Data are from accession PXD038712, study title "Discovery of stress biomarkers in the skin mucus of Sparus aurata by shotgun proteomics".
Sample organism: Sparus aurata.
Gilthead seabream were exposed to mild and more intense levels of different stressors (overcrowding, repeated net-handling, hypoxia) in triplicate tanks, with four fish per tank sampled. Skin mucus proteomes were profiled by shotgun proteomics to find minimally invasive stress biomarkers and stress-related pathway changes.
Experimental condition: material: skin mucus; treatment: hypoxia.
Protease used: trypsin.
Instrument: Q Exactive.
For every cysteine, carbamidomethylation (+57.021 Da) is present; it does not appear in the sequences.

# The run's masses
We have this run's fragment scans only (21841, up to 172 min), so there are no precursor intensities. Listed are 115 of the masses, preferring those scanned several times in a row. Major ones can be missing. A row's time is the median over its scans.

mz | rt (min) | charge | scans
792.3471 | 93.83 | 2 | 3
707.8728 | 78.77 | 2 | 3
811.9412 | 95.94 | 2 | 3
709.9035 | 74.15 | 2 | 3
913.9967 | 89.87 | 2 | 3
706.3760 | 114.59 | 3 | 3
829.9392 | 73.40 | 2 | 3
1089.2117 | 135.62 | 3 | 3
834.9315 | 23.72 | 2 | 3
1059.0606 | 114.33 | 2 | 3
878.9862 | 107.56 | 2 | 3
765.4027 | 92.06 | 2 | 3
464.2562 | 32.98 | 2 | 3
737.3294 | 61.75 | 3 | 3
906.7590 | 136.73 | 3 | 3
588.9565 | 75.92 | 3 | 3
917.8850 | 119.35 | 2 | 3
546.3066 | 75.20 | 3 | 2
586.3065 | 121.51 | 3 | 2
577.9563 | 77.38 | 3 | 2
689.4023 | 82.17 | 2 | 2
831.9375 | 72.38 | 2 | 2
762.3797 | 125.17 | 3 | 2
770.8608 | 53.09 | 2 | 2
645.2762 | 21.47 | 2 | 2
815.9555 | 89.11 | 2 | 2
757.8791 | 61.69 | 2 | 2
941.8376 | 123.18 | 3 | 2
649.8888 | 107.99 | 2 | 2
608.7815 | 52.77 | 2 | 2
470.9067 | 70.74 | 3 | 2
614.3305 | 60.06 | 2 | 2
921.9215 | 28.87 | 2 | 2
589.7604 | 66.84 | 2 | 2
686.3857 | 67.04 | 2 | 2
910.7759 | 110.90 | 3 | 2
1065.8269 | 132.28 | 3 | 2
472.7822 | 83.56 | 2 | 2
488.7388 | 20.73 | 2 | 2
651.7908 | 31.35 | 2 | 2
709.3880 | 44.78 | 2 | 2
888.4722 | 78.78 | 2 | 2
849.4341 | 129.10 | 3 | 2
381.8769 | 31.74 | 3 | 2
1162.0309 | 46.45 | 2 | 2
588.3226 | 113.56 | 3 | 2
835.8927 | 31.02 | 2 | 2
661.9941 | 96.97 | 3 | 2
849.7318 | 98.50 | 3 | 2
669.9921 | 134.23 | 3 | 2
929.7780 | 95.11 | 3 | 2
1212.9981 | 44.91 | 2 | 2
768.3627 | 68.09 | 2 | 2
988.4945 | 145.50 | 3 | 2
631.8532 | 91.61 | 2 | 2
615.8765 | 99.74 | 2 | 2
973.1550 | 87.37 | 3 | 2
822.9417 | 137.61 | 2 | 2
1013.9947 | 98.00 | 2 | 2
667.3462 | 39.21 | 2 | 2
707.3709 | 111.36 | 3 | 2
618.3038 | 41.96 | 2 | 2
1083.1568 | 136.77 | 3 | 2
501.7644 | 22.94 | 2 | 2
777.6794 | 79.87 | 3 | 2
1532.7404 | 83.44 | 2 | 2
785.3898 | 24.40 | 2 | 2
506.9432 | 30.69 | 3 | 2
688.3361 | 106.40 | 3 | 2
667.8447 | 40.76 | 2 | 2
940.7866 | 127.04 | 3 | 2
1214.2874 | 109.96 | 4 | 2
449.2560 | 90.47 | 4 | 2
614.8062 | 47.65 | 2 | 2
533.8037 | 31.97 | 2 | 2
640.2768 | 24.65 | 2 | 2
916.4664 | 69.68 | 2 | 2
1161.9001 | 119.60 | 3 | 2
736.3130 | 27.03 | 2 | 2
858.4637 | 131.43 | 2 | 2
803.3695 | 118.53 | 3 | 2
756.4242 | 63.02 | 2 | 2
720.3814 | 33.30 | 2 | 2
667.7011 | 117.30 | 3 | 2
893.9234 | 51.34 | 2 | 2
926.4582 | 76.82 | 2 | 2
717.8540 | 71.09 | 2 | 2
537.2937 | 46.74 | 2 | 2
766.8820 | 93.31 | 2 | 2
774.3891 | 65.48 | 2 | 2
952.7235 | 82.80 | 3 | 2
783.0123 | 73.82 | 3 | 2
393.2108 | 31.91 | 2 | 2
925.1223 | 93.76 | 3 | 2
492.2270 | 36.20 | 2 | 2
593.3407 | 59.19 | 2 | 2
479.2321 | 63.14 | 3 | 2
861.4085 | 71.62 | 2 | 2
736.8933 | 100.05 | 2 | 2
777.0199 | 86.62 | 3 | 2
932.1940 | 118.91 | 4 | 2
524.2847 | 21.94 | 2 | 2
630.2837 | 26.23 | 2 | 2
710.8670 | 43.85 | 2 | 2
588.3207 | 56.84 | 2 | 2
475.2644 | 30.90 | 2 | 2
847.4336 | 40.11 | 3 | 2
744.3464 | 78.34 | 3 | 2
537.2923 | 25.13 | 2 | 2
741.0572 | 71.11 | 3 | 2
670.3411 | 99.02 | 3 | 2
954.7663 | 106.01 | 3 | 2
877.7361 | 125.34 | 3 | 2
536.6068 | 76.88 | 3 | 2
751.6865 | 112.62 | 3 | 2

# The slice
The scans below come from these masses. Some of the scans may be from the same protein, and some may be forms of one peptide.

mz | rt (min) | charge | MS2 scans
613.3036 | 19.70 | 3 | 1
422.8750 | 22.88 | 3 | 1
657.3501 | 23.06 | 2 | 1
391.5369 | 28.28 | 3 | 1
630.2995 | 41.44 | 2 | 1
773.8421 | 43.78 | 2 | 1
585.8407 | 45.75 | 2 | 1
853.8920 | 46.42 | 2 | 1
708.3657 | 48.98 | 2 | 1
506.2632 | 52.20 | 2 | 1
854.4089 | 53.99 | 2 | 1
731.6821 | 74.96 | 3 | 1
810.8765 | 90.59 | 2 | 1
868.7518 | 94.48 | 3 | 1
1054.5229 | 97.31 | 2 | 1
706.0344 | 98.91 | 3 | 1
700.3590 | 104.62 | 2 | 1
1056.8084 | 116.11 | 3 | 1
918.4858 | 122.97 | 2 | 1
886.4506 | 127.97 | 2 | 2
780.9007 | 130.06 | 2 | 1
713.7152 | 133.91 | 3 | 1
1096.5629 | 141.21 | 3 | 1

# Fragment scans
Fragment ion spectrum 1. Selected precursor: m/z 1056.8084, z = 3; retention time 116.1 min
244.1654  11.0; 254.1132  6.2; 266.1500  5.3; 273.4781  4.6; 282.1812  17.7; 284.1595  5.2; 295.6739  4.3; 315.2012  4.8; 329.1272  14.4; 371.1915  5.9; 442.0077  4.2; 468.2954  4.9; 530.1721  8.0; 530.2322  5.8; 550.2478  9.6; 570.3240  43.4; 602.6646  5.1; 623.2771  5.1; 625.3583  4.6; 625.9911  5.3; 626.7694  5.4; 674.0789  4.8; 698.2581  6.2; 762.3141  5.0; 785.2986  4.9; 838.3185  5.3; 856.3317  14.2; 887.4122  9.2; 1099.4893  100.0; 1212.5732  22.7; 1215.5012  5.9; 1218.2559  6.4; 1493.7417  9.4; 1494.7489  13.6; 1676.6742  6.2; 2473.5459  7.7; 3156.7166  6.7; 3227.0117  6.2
Possible sequences:
  SSPVSMDYSNFGTAACPAIIPDDSDPASAPK | probable
Annotation:
| m/z | ion |
|---|---|
| 1099.4893 | y11+ |
| 570.3240 | y6+ |
| 1212.5732 | y12+ |
| 282.1812 | int PAI |
| 329.1272 | int ACP |
| 1494.7489 | y15+ isotope |
| 244.1654 | y2+ |
| 550.2478 | y11++ |
| 1493.7417 | y15+ |
| 887.4122 | y9+ |
| 530.1721 | int PDDSD |
| 254.1132 | b3-H2O+ |
| 1215.5012 | b11+ |
| 371.1915 | b4+ |
| 266.1500 | int SPV-H2O |
| 284.1595 | int SPV |
| 315.2012 | y3+ |

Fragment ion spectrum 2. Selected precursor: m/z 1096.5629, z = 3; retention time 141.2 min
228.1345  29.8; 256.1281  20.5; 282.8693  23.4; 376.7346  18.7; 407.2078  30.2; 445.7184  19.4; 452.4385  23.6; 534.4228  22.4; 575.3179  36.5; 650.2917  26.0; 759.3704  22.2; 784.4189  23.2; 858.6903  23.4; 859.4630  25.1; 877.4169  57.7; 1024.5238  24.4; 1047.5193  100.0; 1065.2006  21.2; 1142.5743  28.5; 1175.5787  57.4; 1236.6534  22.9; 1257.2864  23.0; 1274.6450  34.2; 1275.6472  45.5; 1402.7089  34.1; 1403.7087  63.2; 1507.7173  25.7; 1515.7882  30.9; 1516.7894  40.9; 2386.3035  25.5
Possible sequences:
  IFTGGVAEQSGLQQGDALLQVQGINLQDMTR | probable
Annotation:
| m/z | ion |
|---|---|
| 1047.5193 | b11+ |
| 877.4169 | y7+ |
| 1175.5787 | y10+ |
| 1275.6472 | y11+ isotope |
| 1516.7894 | y13+ isotope |
| 575.3179 | b6+ |
| 1274.6450 | y11+ |
| 1402.7089 | y12+ |
| 1515.7882 | y13+ |
| 407.2078 | y3+ |
| 228.1345 | int QV |
| 1142.5743 | b12-H2O+ |
| 650.2917 | y5+ |

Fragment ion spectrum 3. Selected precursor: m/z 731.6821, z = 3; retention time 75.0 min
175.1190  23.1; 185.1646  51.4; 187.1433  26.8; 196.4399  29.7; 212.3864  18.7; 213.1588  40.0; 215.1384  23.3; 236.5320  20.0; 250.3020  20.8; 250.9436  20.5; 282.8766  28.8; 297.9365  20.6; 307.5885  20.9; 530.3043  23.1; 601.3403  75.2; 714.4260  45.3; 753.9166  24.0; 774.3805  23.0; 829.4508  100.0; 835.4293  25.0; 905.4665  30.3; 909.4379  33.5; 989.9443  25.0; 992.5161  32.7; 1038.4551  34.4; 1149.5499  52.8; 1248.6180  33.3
Possible sequences:
  LTTDAGHNNNYYDLAQNLR | probable
Annotation:
| m/z | ion |
|---|---|
| 829.4508 | y7+ |
| 601.3403 | y5+ |
| 714.4260 | y6+ |
| 1038.4551 | b10+ |
| 992.5161 | y8+ |
| 187.1433 | a2+ |
| 989.9443 | y17++ |
| 215.1384 | b2+ |
| 175.1190 | y1+ |
| 530.3043 | y4+ |

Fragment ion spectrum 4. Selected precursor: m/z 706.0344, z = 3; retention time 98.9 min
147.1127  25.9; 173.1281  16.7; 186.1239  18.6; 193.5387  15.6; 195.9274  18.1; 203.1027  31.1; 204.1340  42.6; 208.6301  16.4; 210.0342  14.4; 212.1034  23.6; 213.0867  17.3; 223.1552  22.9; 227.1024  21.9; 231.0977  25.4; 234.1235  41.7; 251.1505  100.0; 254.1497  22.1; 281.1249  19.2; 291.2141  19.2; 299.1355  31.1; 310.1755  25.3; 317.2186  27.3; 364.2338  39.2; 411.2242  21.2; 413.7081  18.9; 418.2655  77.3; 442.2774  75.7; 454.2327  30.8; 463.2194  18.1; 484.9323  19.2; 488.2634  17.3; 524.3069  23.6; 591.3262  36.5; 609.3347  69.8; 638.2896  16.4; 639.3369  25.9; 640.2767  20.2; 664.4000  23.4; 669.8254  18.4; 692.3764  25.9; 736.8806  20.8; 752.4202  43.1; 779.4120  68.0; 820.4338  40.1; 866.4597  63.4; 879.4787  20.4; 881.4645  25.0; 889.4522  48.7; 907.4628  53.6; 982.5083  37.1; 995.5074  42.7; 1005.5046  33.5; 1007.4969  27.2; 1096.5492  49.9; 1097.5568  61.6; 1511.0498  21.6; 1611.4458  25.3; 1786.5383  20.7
Possible sequences:
  LHLGSTPNSLTESDFVTLGK | confident
Annotation:
| m/z | ion |
|---|---|
| 251.1505 | b2+ |
| 418.2655 | y4+ |
| 609.3347 | b6+ |
| 866.4597 | y8+ |
| 1097.5568 | y10+ isotope |
| 907.4628 | b9+ |
| 1096.5492 | y10+ |
| 889.4522 | b9-H2O+ |
| 995.5074 | y9+ |
| 204.1340 | y2+ |
| 820.4338 | b8+ |
| 364.2338 | b3+ |
| 591.3262 | b6-H2O+ |
| 203.1027 | int TE-CO |
| 299.1355 | int PNS |
| 454.2327 | b9++ |
| 317.2186 | y3+ |
| 147.1127 | y1+ |
| 231.0977 | int TE |
| 212.1034 | int PN |
| 664.4000 | y6+ |
| 223.1552 | a2+ |
| 281.1249 | int PNS-H2O |
| 186.1239 | y2-H2O+ |
| 463.2194 | int DFVT |
| 213.0867 | int TE-H2O |

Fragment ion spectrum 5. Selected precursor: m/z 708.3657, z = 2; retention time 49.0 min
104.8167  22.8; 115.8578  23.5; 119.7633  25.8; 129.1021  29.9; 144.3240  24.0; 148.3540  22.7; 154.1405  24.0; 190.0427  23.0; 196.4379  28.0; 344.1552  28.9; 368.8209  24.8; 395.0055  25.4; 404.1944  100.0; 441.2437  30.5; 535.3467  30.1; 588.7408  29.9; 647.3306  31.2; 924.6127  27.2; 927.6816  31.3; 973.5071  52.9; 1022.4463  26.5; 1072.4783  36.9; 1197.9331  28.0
Possible sequences: none found

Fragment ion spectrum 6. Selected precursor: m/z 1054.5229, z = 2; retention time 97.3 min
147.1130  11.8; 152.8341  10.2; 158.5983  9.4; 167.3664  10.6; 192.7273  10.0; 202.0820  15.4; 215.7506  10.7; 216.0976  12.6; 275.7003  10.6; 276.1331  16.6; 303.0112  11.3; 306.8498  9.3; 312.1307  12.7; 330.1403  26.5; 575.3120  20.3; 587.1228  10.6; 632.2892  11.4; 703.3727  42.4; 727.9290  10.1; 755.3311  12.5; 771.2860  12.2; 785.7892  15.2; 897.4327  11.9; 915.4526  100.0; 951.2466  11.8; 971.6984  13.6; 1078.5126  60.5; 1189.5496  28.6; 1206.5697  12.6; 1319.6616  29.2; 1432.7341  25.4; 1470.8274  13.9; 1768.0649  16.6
Possible sequences:
  NSQFQALLQYPDGASAQAAK | confident
Annotation:
| m/z | ion |
|---|---|
| 915.4526 | y10+ |
| 1078.5126 | y11+ |
| 703.3727 | y8+ |
| 1319.6616 | y13+ |
| 1189.5496 | y12-NH3+ |
| 330.1403 | b3+ |
| 1432.7341 | y14+ |
| 575.3120 | y6+ |
| 276.1331 | int QF |
| 202.0820 | b2+ |
| 312.1307 | b3-H2O+ |
| 216.0976 | int SQ |
| 1206.5697 | y12+ |
| 897.4327 | y10-H2O+ |
| 147.1130 | y1+ |

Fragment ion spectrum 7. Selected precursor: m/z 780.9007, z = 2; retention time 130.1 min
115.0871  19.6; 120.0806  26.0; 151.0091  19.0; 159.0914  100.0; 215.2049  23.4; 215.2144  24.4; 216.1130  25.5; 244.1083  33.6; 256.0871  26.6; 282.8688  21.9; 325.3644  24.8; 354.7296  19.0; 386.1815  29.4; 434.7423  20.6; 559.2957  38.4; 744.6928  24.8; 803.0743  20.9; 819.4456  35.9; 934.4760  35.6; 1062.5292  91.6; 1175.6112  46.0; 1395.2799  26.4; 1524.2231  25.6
Possible sequences:
  AAGWLQDFLQQQR | probable
Annotation:
| m/z | ion |
|---|---|
| 159.0914 | Imm-W |
| 1062.5292 | y8+ |
| 1175.6112 | y9+ |
| 559.2957 | y4+ |
| 819.4456 | y6+ |
| 934.4760 | y7+ |
| 244.1083 | int GW |
| 386.1815 | b4+ |
| 120.0806 | Imm-F |
| 216.1130 | int GW-CO |
| 115.0871 | a2+ |

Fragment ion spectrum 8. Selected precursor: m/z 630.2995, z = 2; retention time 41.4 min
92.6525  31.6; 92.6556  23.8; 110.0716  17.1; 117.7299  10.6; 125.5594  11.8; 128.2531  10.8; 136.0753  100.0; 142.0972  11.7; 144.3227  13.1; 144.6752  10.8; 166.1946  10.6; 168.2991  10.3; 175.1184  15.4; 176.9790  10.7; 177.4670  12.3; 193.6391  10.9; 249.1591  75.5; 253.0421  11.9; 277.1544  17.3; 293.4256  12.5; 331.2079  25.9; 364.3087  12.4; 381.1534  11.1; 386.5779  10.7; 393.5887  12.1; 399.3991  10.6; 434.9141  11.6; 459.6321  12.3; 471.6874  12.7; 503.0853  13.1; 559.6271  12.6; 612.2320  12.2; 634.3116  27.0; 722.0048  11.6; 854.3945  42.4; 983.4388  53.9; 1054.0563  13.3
Possible sequences:
  YIEGYSTDGVR | confident
Annotation:
| m/z | ion |
|---|---|
| 136.0753 | Imm-Y |
| 249.1591 | a2+ |
| 983.4388 | y9+ |
| 854.3945 | y8+ |
| 634.3116 | y6+ |
| 331.2079 | y3+ |
| 277.1544 | b2+ |
| 175.1184 | y1+ |

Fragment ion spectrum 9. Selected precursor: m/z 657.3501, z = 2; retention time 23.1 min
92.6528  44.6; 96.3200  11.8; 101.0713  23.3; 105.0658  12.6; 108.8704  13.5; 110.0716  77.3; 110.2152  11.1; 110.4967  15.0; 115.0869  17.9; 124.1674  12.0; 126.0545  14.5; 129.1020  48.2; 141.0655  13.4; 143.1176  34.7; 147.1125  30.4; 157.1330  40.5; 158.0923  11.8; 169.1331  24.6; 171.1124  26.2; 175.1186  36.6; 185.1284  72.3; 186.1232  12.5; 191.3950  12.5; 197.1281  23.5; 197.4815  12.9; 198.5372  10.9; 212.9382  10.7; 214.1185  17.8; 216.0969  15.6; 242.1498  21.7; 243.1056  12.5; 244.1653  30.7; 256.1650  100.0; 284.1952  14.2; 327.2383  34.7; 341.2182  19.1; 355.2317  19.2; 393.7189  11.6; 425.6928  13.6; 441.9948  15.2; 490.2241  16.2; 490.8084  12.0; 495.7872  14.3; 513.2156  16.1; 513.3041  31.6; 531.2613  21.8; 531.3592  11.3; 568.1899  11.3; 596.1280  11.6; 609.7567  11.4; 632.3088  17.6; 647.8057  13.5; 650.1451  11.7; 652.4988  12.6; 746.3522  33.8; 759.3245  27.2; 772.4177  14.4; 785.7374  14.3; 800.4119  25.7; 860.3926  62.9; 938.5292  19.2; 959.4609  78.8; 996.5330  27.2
Possible sequences:
  LAAVVNNTANGNR | confident
Annotation:
| m/z | ion |
|---|---|
| 256.1650 | b3+ |
| 959.4609 | y9+ |
| 185.1284 | b2+ |
| 860.3926 | y8+ |
| 157.1330 | a2+ |
| 175.1186 | y1+ |
| 327.2383 | a4+ |
| 746.3522 | y7+ |
| 531.2613 | y5+ |
| 242.1498 | int AAV |
| 355.2317 | b4+ |
| 341.2182 | int AAVV |
| 632.3088 | y6+ |
| 243.1056 | int ANG |
| 158.0923 | y1-NH3+ |

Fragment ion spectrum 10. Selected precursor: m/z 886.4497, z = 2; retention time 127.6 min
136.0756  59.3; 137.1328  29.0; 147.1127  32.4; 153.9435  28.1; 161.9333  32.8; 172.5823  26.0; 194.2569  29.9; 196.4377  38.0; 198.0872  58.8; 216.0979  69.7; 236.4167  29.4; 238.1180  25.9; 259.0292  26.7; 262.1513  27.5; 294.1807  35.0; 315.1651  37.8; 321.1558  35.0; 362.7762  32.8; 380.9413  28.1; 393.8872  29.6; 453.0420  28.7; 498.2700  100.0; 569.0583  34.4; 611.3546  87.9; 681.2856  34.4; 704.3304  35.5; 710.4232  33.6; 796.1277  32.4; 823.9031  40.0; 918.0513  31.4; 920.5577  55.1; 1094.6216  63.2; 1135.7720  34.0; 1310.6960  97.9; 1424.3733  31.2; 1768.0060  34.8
Possible sequences: unidentified

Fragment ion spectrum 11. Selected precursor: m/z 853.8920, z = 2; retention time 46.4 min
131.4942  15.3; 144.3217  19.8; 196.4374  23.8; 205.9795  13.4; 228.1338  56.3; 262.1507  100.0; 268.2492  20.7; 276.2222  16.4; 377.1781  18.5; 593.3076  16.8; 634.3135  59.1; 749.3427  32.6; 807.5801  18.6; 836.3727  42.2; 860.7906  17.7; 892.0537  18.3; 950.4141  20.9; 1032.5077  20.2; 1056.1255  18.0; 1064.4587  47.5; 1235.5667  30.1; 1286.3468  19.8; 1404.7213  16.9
Possible sequences:
  INMNGINNSN(deam)GTVDSR | confident
Annotation:
| m/z | ion |
|---|---|
| 262.1507 | y2+ |
| 634.3135 | y6+ |
| 228.1338 | b2+ |
| 1064.4587 | y10+ |
| 836.3727 | y8+ |
| 749.3427 | y7+ |
| 950.4141 | y9+ |
| 377.1781 | y3+ |

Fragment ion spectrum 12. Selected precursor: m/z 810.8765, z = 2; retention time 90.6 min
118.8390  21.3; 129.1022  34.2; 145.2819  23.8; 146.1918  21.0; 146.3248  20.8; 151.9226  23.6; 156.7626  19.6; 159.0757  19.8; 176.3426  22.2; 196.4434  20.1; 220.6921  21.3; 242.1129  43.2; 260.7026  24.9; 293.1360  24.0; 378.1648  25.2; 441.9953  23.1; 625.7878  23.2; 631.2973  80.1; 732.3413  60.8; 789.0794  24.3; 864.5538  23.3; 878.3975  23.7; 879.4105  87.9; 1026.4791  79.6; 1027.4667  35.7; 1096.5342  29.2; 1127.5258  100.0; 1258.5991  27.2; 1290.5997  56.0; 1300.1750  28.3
Possible sequences:
  TGTAYTFFTPNNMR | confident
Annotation:
| m/z | ion |
|---|---|
| 1127.5258 | y9+ |
| 879.4105 | y7+ |
| 631.2973 | y5+ |
| 1026.4791 | y8+ |
| 732.3413 | y6+ |
| 1290.5997 | y10+ |
| 242.1129 | b3-H2O+ |
| 159.0757 | b2+ |

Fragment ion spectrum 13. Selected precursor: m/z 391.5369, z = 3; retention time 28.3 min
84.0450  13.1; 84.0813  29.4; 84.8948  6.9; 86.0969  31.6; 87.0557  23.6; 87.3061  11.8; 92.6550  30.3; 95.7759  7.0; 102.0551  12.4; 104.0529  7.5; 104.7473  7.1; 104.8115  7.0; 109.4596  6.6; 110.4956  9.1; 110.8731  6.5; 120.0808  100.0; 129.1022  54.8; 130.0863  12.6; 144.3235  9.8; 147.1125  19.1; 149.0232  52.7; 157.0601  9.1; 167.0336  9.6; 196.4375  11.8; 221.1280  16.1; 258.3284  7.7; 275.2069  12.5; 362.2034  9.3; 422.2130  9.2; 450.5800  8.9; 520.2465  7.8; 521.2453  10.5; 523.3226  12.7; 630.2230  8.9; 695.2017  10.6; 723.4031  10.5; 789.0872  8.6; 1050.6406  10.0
Possible sequences:
  NSTFAETFKK | confident
Annotation:
| m/z | ion |
|---|---|
| 120.0808 | Imm-F |
| 129.1022 | y1-H2O+ |
| 84.0813 | Imm-K-NH3 |
| 87.0557 | a1+ |
| 147.1125 | y1+ |
| 84.0450 | Imm-E-H2O |
| 523.3226 | y4+ |
| 130.0863 | y1-NH3+ |
| 275.2069 | y2+ |
| 102.0551 | Imm-E |
| 723.4031 | y6+ |
| 362.2034 | y6++ |

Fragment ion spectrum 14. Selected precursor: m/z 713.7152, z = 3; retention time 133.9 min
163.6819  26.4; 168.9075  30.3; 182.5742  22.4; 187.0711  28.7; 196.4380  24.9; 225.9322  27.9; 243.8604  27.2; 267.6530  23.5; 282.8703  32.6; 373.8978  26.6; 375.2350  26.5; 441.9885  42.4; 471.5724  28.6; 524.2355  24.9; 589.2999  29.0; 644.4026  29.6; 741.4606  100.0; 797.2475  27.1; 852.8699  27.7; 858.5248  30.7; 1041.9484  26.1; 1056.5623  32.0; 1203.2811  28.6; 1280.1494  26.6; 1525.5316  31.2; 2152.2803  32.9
Possible sequences:
  EGGLGEAVLSAVGEEPGIVVTR | possible
Annotation:
| m/z | ion |
|---|---|
| 741.4606 | y7+ |
| 1056.5623 | y10+ |
| 644.4026 | y6+ |
| 187.0711 | b2+ |
| 375.2350 | y3+ |

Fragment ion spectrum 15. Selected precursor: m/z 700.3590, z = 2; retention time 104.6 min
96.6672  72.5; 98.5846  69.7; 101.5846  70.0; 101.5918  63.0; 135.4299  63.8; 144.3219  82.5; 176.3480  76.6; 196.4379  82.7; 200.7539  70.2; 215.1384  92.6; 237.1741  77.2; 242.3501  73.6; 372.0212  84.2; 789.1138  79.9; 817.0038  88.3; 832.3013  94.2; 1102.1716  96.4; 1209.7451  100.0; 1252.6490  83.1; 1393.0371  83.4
Possible sequences: none found

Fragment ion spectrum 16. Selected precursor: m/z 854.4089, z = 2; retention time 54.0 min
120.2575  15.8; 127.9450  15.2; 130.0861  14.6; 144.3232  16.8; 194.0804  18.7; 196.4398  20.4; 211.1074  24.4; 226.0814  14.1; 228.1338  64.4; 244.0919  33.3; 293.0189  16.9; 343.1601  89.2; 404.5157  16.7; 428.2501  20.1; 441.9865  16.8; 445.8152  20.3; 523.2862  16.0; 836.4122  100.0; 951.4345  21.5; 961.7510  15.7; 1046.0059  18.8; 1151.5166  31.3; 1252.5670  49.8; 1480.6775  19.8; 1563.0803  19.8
Possible sequences:
  VQDITAEDPSENYVK | confident
Annotation:
| m/z | ion |
|---|---|
| 836.4122 | y7+ |
| 343.1601 | b3+ |
| 228.1338 | b2+ |
| 1252.5670 | y11+ |
| 244.0919 | int QD |
| 1151.5166 | y10+ |
| 211.1074 | b2-NH3+ |
| 951.4345 | y8+ |
| 1480.6775 | y13+ |
| 523.2862 | y4+ |
| 130.0861 | y1-NH3+ |

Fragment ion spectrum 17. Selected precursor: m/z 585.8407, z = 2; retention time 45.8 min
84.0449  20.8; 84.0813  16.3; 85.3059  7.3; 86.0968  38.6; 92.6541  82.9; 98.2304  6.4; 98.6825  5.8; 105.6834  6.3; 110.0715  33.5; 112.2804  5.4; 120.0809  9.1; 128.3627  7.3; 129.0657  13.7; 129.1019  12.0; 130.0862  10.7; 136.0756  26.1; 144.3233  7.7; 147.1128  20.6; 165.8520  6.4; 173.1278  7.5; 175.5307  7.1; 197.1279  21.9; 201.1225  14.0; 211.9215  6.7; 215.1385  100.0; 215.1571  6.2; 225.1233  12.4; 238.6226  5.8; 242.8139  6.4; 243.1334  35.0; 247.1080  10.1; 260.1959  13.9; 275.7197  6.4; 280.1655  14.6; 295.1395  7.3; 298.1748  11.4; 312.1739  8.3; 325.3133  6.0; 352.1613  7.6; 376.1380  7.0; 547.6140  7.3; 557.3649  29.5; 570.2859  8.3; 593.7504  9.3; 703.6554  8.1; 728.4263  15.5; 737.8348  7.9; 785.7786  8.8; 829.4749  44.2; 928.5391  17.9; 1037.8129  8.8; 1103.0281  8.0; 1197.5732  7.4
Possible sequences:
  EIVTGNPTVIK | confident
Annotation:
| m/z | ion |
|---|---|
| 215.1385 | a2+ |
| 829.4749 | y8+ |
| 86.0968 | Imm-L/I |
| 243.1334 | b2+ |
| 557.3649 | y5+ |
| 84.0449 | Imm-E-H2O |
| 147.1128 | y1+ |
| 928.5391 | y9+ |
| 84.0813 | Imm-K-NH3 |
| 728.4263 | y7+ |
| 280.1655 | int PTV-H2O |
| 201.1225 | int VT |
| 260.1959 | y2+ |
| 225.1233 | b2-H2O+ |
| 129.1019 | y1-H2O+ |
| 298.1748 | int PTV |
| 130.0862 | y1-NH3+ |
| 173.1278 | int VT-CO |

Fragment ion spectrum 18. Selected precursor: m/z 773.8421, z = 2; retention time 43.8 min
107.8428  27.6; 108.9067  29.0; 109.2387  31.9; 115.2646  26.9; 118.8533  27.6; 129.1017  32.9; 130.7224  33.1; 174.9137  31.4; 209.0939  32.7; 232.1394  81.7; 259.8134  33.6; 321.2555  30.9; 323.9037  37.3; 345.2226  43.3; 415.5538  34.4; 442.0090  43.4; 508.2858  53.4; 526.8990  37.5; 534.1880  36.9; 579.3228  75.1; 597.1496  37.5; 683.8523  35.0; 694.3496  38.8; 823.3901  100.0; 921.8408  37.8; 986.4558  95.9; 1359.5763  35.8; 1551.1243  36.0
Possible sequences:
  SGSGGSQYEDAYIGR | confident
Annotation:
| m/z | ion |
|---|---|
| 823.3901 | y7+ |
| 986.4558 | y8+ |
| 232.1394 | y2+ |
| 579.3228 | y5+ |
| 508.2858 | y4+ |
| 345.2226 | y3+ |
| 694.3496 | y6+ |

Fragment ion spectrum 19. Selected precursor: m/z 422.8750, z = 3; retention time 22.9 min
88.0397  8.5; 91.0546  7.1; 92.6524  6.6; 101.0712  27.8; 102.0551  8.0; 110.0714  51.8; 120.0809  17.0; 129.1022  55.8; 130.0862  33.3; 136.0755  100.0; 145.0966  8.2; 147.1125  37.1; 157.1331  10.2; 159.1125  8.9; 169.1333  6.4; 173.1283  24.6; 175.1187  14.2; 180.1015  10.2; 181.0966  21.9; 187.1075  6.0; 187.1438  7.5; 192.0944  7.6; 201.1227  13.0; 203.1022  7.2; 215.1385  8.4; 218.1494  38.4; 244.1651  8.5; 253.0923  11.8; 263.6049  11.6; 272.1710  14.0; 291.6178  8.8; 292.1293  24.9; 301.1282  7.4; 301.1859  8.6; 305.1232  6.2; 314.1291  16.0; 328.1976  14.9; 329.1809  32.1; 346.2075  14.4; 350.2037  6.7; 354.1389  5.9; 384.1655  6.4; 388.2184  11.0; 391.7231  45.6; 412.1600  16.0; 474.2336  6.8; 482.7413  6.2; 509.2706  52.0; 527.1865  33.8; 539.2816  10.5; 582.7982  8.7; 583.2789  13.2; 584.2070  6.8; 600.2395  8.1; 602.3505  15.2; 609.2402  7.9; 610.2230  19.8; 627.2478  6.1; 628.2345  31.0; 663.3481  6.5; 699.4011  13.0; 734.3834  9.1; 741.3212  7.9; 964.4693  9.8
Possible sequences:
  QYHDTLYQAK | confident
Annotation:
| m/z | ion |
|---|---|
| 136.0755 | Imm-Y |
| 129.1022 | y1-H2O+ |
| 509.2706 | y4+ |
| 110.0714 | Imm-H |
| 218.1494 | y2+ |
| 147.1125 | y1+ |
| 527.1865 | b4-NH3+ |
| 130.0862 | y1-NH3+ |
| 329.1809 | y3-NH3+ |
| 628.2345 | b5-NH3+ |
| 101.0712 | a1+ |
| 292.1293 | b2+ |
| 412.1600 | b3-NH3+ |
| 314.1291 | b5-H2O++ |
| 328.1976 | y3-H2O+ |
| 346.2075 | y3+ |
| 201.1227 | y2-NH3+ |
| 253.0923 | int HD |
| 263.6049 | b4-H2O++ |
| 88.0397 | Imm-D |
| 215.1385 | int TL |
| 741.3212 | b6-NH3+ |
| 187.1438 | int TL-CO |
| 301.1282 | int YH |
| 627.2478 | b5-H2O+ |
| 354.1389 | int HDT |

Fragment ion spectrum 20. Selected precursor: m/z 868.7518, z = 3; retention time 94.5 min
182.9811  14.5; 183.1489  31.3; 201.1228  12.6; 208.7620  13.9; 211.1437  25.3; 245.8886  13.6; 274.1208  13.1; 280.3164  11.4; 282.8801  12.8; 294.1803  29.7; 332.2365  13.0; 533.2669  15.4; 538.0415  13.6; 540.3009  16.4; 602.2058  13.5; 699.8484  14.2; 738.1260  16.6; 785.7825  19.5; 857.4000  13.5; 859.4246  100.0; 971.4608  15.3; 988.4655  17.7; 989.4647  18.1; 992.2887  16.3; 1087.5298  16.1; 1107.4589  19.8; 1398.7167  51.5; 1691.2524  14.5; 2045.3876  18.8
Possible sequences:
  SDSDFSPASNVVPITVEPTQNSANK | probable
Annotation:
| m/z | ion |
|---|---|
| 859.4246 | y8+ |
| 1398.7167 | y13+ |
| 1107.4589 | b11+ |
| 989.4647 | y9+ isotope |
| 988.4655 | y9+ |
| 540.3009 | int PITVE |
| 1087.5298 | y10+ |
| 533.2669 | y5+ |

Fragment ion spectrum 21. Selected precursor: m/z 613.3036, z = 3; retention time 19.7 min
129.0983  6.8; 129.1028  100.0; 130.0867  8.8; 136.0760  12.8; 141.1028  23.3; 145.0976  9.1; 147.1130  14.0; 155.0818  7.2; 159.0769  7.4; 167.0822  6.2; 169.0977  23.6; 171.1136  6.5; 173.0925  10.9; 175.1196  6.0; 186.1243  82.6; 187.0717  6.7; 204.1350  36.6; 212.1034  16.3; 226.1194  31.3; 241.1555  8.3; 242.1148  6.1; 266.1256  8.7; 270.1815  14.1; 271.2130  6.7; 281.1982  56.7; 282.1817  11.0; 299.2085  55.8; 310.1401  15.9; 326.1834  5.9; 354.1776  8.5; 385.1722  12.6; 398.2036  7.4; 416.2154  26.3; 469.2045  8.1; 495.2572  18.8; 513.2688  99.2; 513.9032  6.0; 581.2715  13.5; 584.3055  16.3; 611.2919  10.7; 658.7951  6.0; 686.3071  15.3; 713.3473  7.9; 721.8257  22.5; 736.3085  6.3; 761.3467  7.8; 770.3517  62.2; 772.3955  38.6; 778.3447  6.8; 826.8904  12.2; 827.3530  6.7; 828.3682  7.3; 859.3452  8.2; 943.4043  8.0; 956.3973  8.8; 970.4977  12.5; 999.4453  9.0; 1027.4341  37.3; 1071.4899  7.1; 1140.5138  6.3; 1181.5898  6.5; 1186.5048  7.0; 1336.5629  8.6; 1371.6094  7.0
Possible sequences:
  GKLPAGGADKDDEAPPDGK | confident
Annotation:
| m/z | ion |
|---|---|
| 129.1028 | y1-H2O+ |
| 513.2688 | y5+ |
| 186.1243 | b2+ |
| 770.3517 | y16++ |
| 281.1982 | b3-H2O+ |
| 299.2085 | b3+ |
| 204.1350 | y2+ |
| 226.1194 | int PAG |
| 416.2154 | y4+ |
| 169.0977 | b2-NH3+ |
| 141.1028 | b3-H2O++ |
| 721.8257 | y15++ |
| 495.2572 | y5-H2O+ |
| 584.3055 | y6+ |
| 310.1401 | int PPD |
| 686.3071 | y14++ |
| 147.1130 | y1+ |
| 826.8904 | y17++ |
| 282.1817 | b3-NH3+ |
| 130.0867 | y1-NH3+ |
| 354.1776 | int PAGGA |
| 469.2045 | int PAGGAD |
| 943.4043 | y9+ |
| 713.3473 | y7+ |
| 761.3467 | y16-H2O++ |
| 398.2036 | y4-H2O+ |
| 159.0769 | int AD-CO |
| 828.3682 | y8+ |
| 1071.4899 | y10+ |
| 1371.6094 | y14+ |
| 187.0717 | int AD |
| 271.2130 | a3+ |
| 513.9032 | y16+++ |

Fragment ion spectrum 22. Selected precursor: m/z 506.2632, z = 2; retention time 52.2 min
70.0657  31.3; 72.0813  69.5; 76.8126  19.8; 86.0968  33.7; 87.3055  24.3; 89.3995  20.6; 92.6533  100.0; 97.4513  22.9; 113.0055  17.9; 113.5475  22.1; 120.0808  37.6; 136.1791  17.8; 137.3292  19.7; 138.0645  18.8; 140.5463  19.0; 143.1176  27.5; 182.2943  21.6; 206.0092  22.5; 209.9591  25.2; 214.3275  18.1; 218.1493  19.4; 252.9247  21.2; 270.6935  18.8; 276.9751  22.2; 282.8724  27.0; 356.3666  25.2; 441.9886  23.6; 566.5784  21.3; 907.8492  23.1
Possible sequences:
  HLSVDQNAK | unlikely
Annotation:
| m/z | ion |
|---|---|
| 72.0813 | Imm-V |
| 86.0968 | Imm-L/I |
| 218.1493 | y2+ |

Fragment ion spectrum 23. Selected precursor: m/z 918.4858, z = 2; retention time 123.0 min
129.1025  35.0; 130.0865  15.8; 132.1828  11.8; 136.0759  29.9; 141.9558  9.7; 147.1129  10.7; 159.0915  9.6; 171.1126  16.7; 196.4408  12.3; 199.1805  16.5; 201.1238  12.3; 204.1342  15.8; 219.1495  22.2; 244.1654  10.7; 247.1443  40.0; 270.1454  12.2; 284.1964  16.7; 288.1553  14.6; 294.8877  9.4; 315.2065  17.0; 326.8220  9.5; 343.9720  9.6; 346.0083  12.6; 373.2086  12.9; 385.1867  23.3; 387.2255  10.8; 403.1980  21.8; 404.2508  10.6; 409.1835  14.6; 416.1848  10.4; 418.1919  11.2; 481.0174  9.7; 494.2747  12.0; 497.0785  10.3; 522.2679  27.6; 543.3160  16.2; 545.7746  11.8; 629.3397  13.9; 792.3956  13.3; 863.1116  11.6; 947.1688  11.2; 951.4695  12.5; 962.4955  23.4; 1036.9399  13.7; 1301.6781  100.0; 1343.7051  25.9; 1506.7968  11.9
Possible sequences: no peptide assigned

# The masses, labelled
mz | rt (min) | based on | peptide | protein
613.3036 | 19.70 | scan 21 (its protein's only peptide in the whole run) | GKLPAGGADKDDEAPPDGK | Zgc:77056 (A0A671VNJ4) (rests on one peptide)
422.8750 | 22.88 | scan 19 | QYHDTLYQAK | IQGAP1
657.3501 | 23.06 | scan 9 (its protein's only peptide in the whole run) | LAAVVNNTANGNR | NCK1 (rests on one peptide)
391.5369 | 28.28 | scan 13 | NSTFAETFKK | TKTL2
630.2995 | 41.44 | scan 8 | YIEGYSTDGVR | PRPF39
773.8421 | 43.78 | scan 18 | SGSGGSQYEDAYIGR | Cytokine receptor-like factor 3 (A0A671X5X8)
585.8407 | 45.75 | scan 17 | EIVTGNPTVIK | IQGAP1
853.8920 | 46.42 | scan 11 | INMNGINNSN(deam)GTVDSR | UBE2V2
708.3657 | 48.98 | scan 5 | no label | -
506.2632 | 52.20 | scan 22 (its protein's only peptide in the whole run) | HLSVDQNAK (only a guess) | SMYD4, if the peptide is right (rests on one peptide)
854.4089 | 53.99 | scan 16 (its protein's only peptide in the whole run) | VQDITAEDPSENYVK | HAT1 (rests on one peptide)
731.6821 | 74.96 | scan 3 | LTTDAGHNNNYYDLAQNLR | fga
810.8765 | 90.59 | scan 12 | TGTAYTFFTPNNMR | DDX5
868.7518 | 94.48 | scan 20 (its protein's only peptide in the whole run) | SDSDFSPASNVVPITVEPTQNSANK | rab11al (rests on one peptide)
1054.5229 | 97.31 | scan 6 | NSQFQALLQYPDGASAQAAK | PTBP1
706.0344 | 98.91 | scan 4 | LHLGSTPNSLTESDFVTLGK | VPS4B
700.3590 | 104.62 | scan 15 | no label | -
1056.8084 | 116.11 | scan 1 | SSPVSMDYSNFGTAACPAIIPDDSDPASAPK | aldh16a1
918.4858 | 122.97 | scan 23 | no label | -
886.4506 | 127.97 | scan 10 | no label | -
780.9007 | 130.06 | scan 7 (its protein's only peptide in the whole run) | AAGWLQDFLQQQR | cpdp (rests on one peptide)
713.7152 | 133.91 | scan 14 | EGGLGEAVLSAVGEEPGIVVTR (uncertain) | TKTL2, if the peptide is right
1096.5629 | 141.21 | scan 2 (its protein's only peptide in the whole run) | IFTGGVAEQSGLQQGDALLQVQGINLQDMTR | IL16 (rests on one peptide)

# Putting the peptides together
- Scans 17 and 19: 2 peptides of IQ motif containing GTPase activating protein 1 (IQGAP1, A0A671W1W4). These scans cover residues 255-264 and 1040-1050 of its 1653 residues.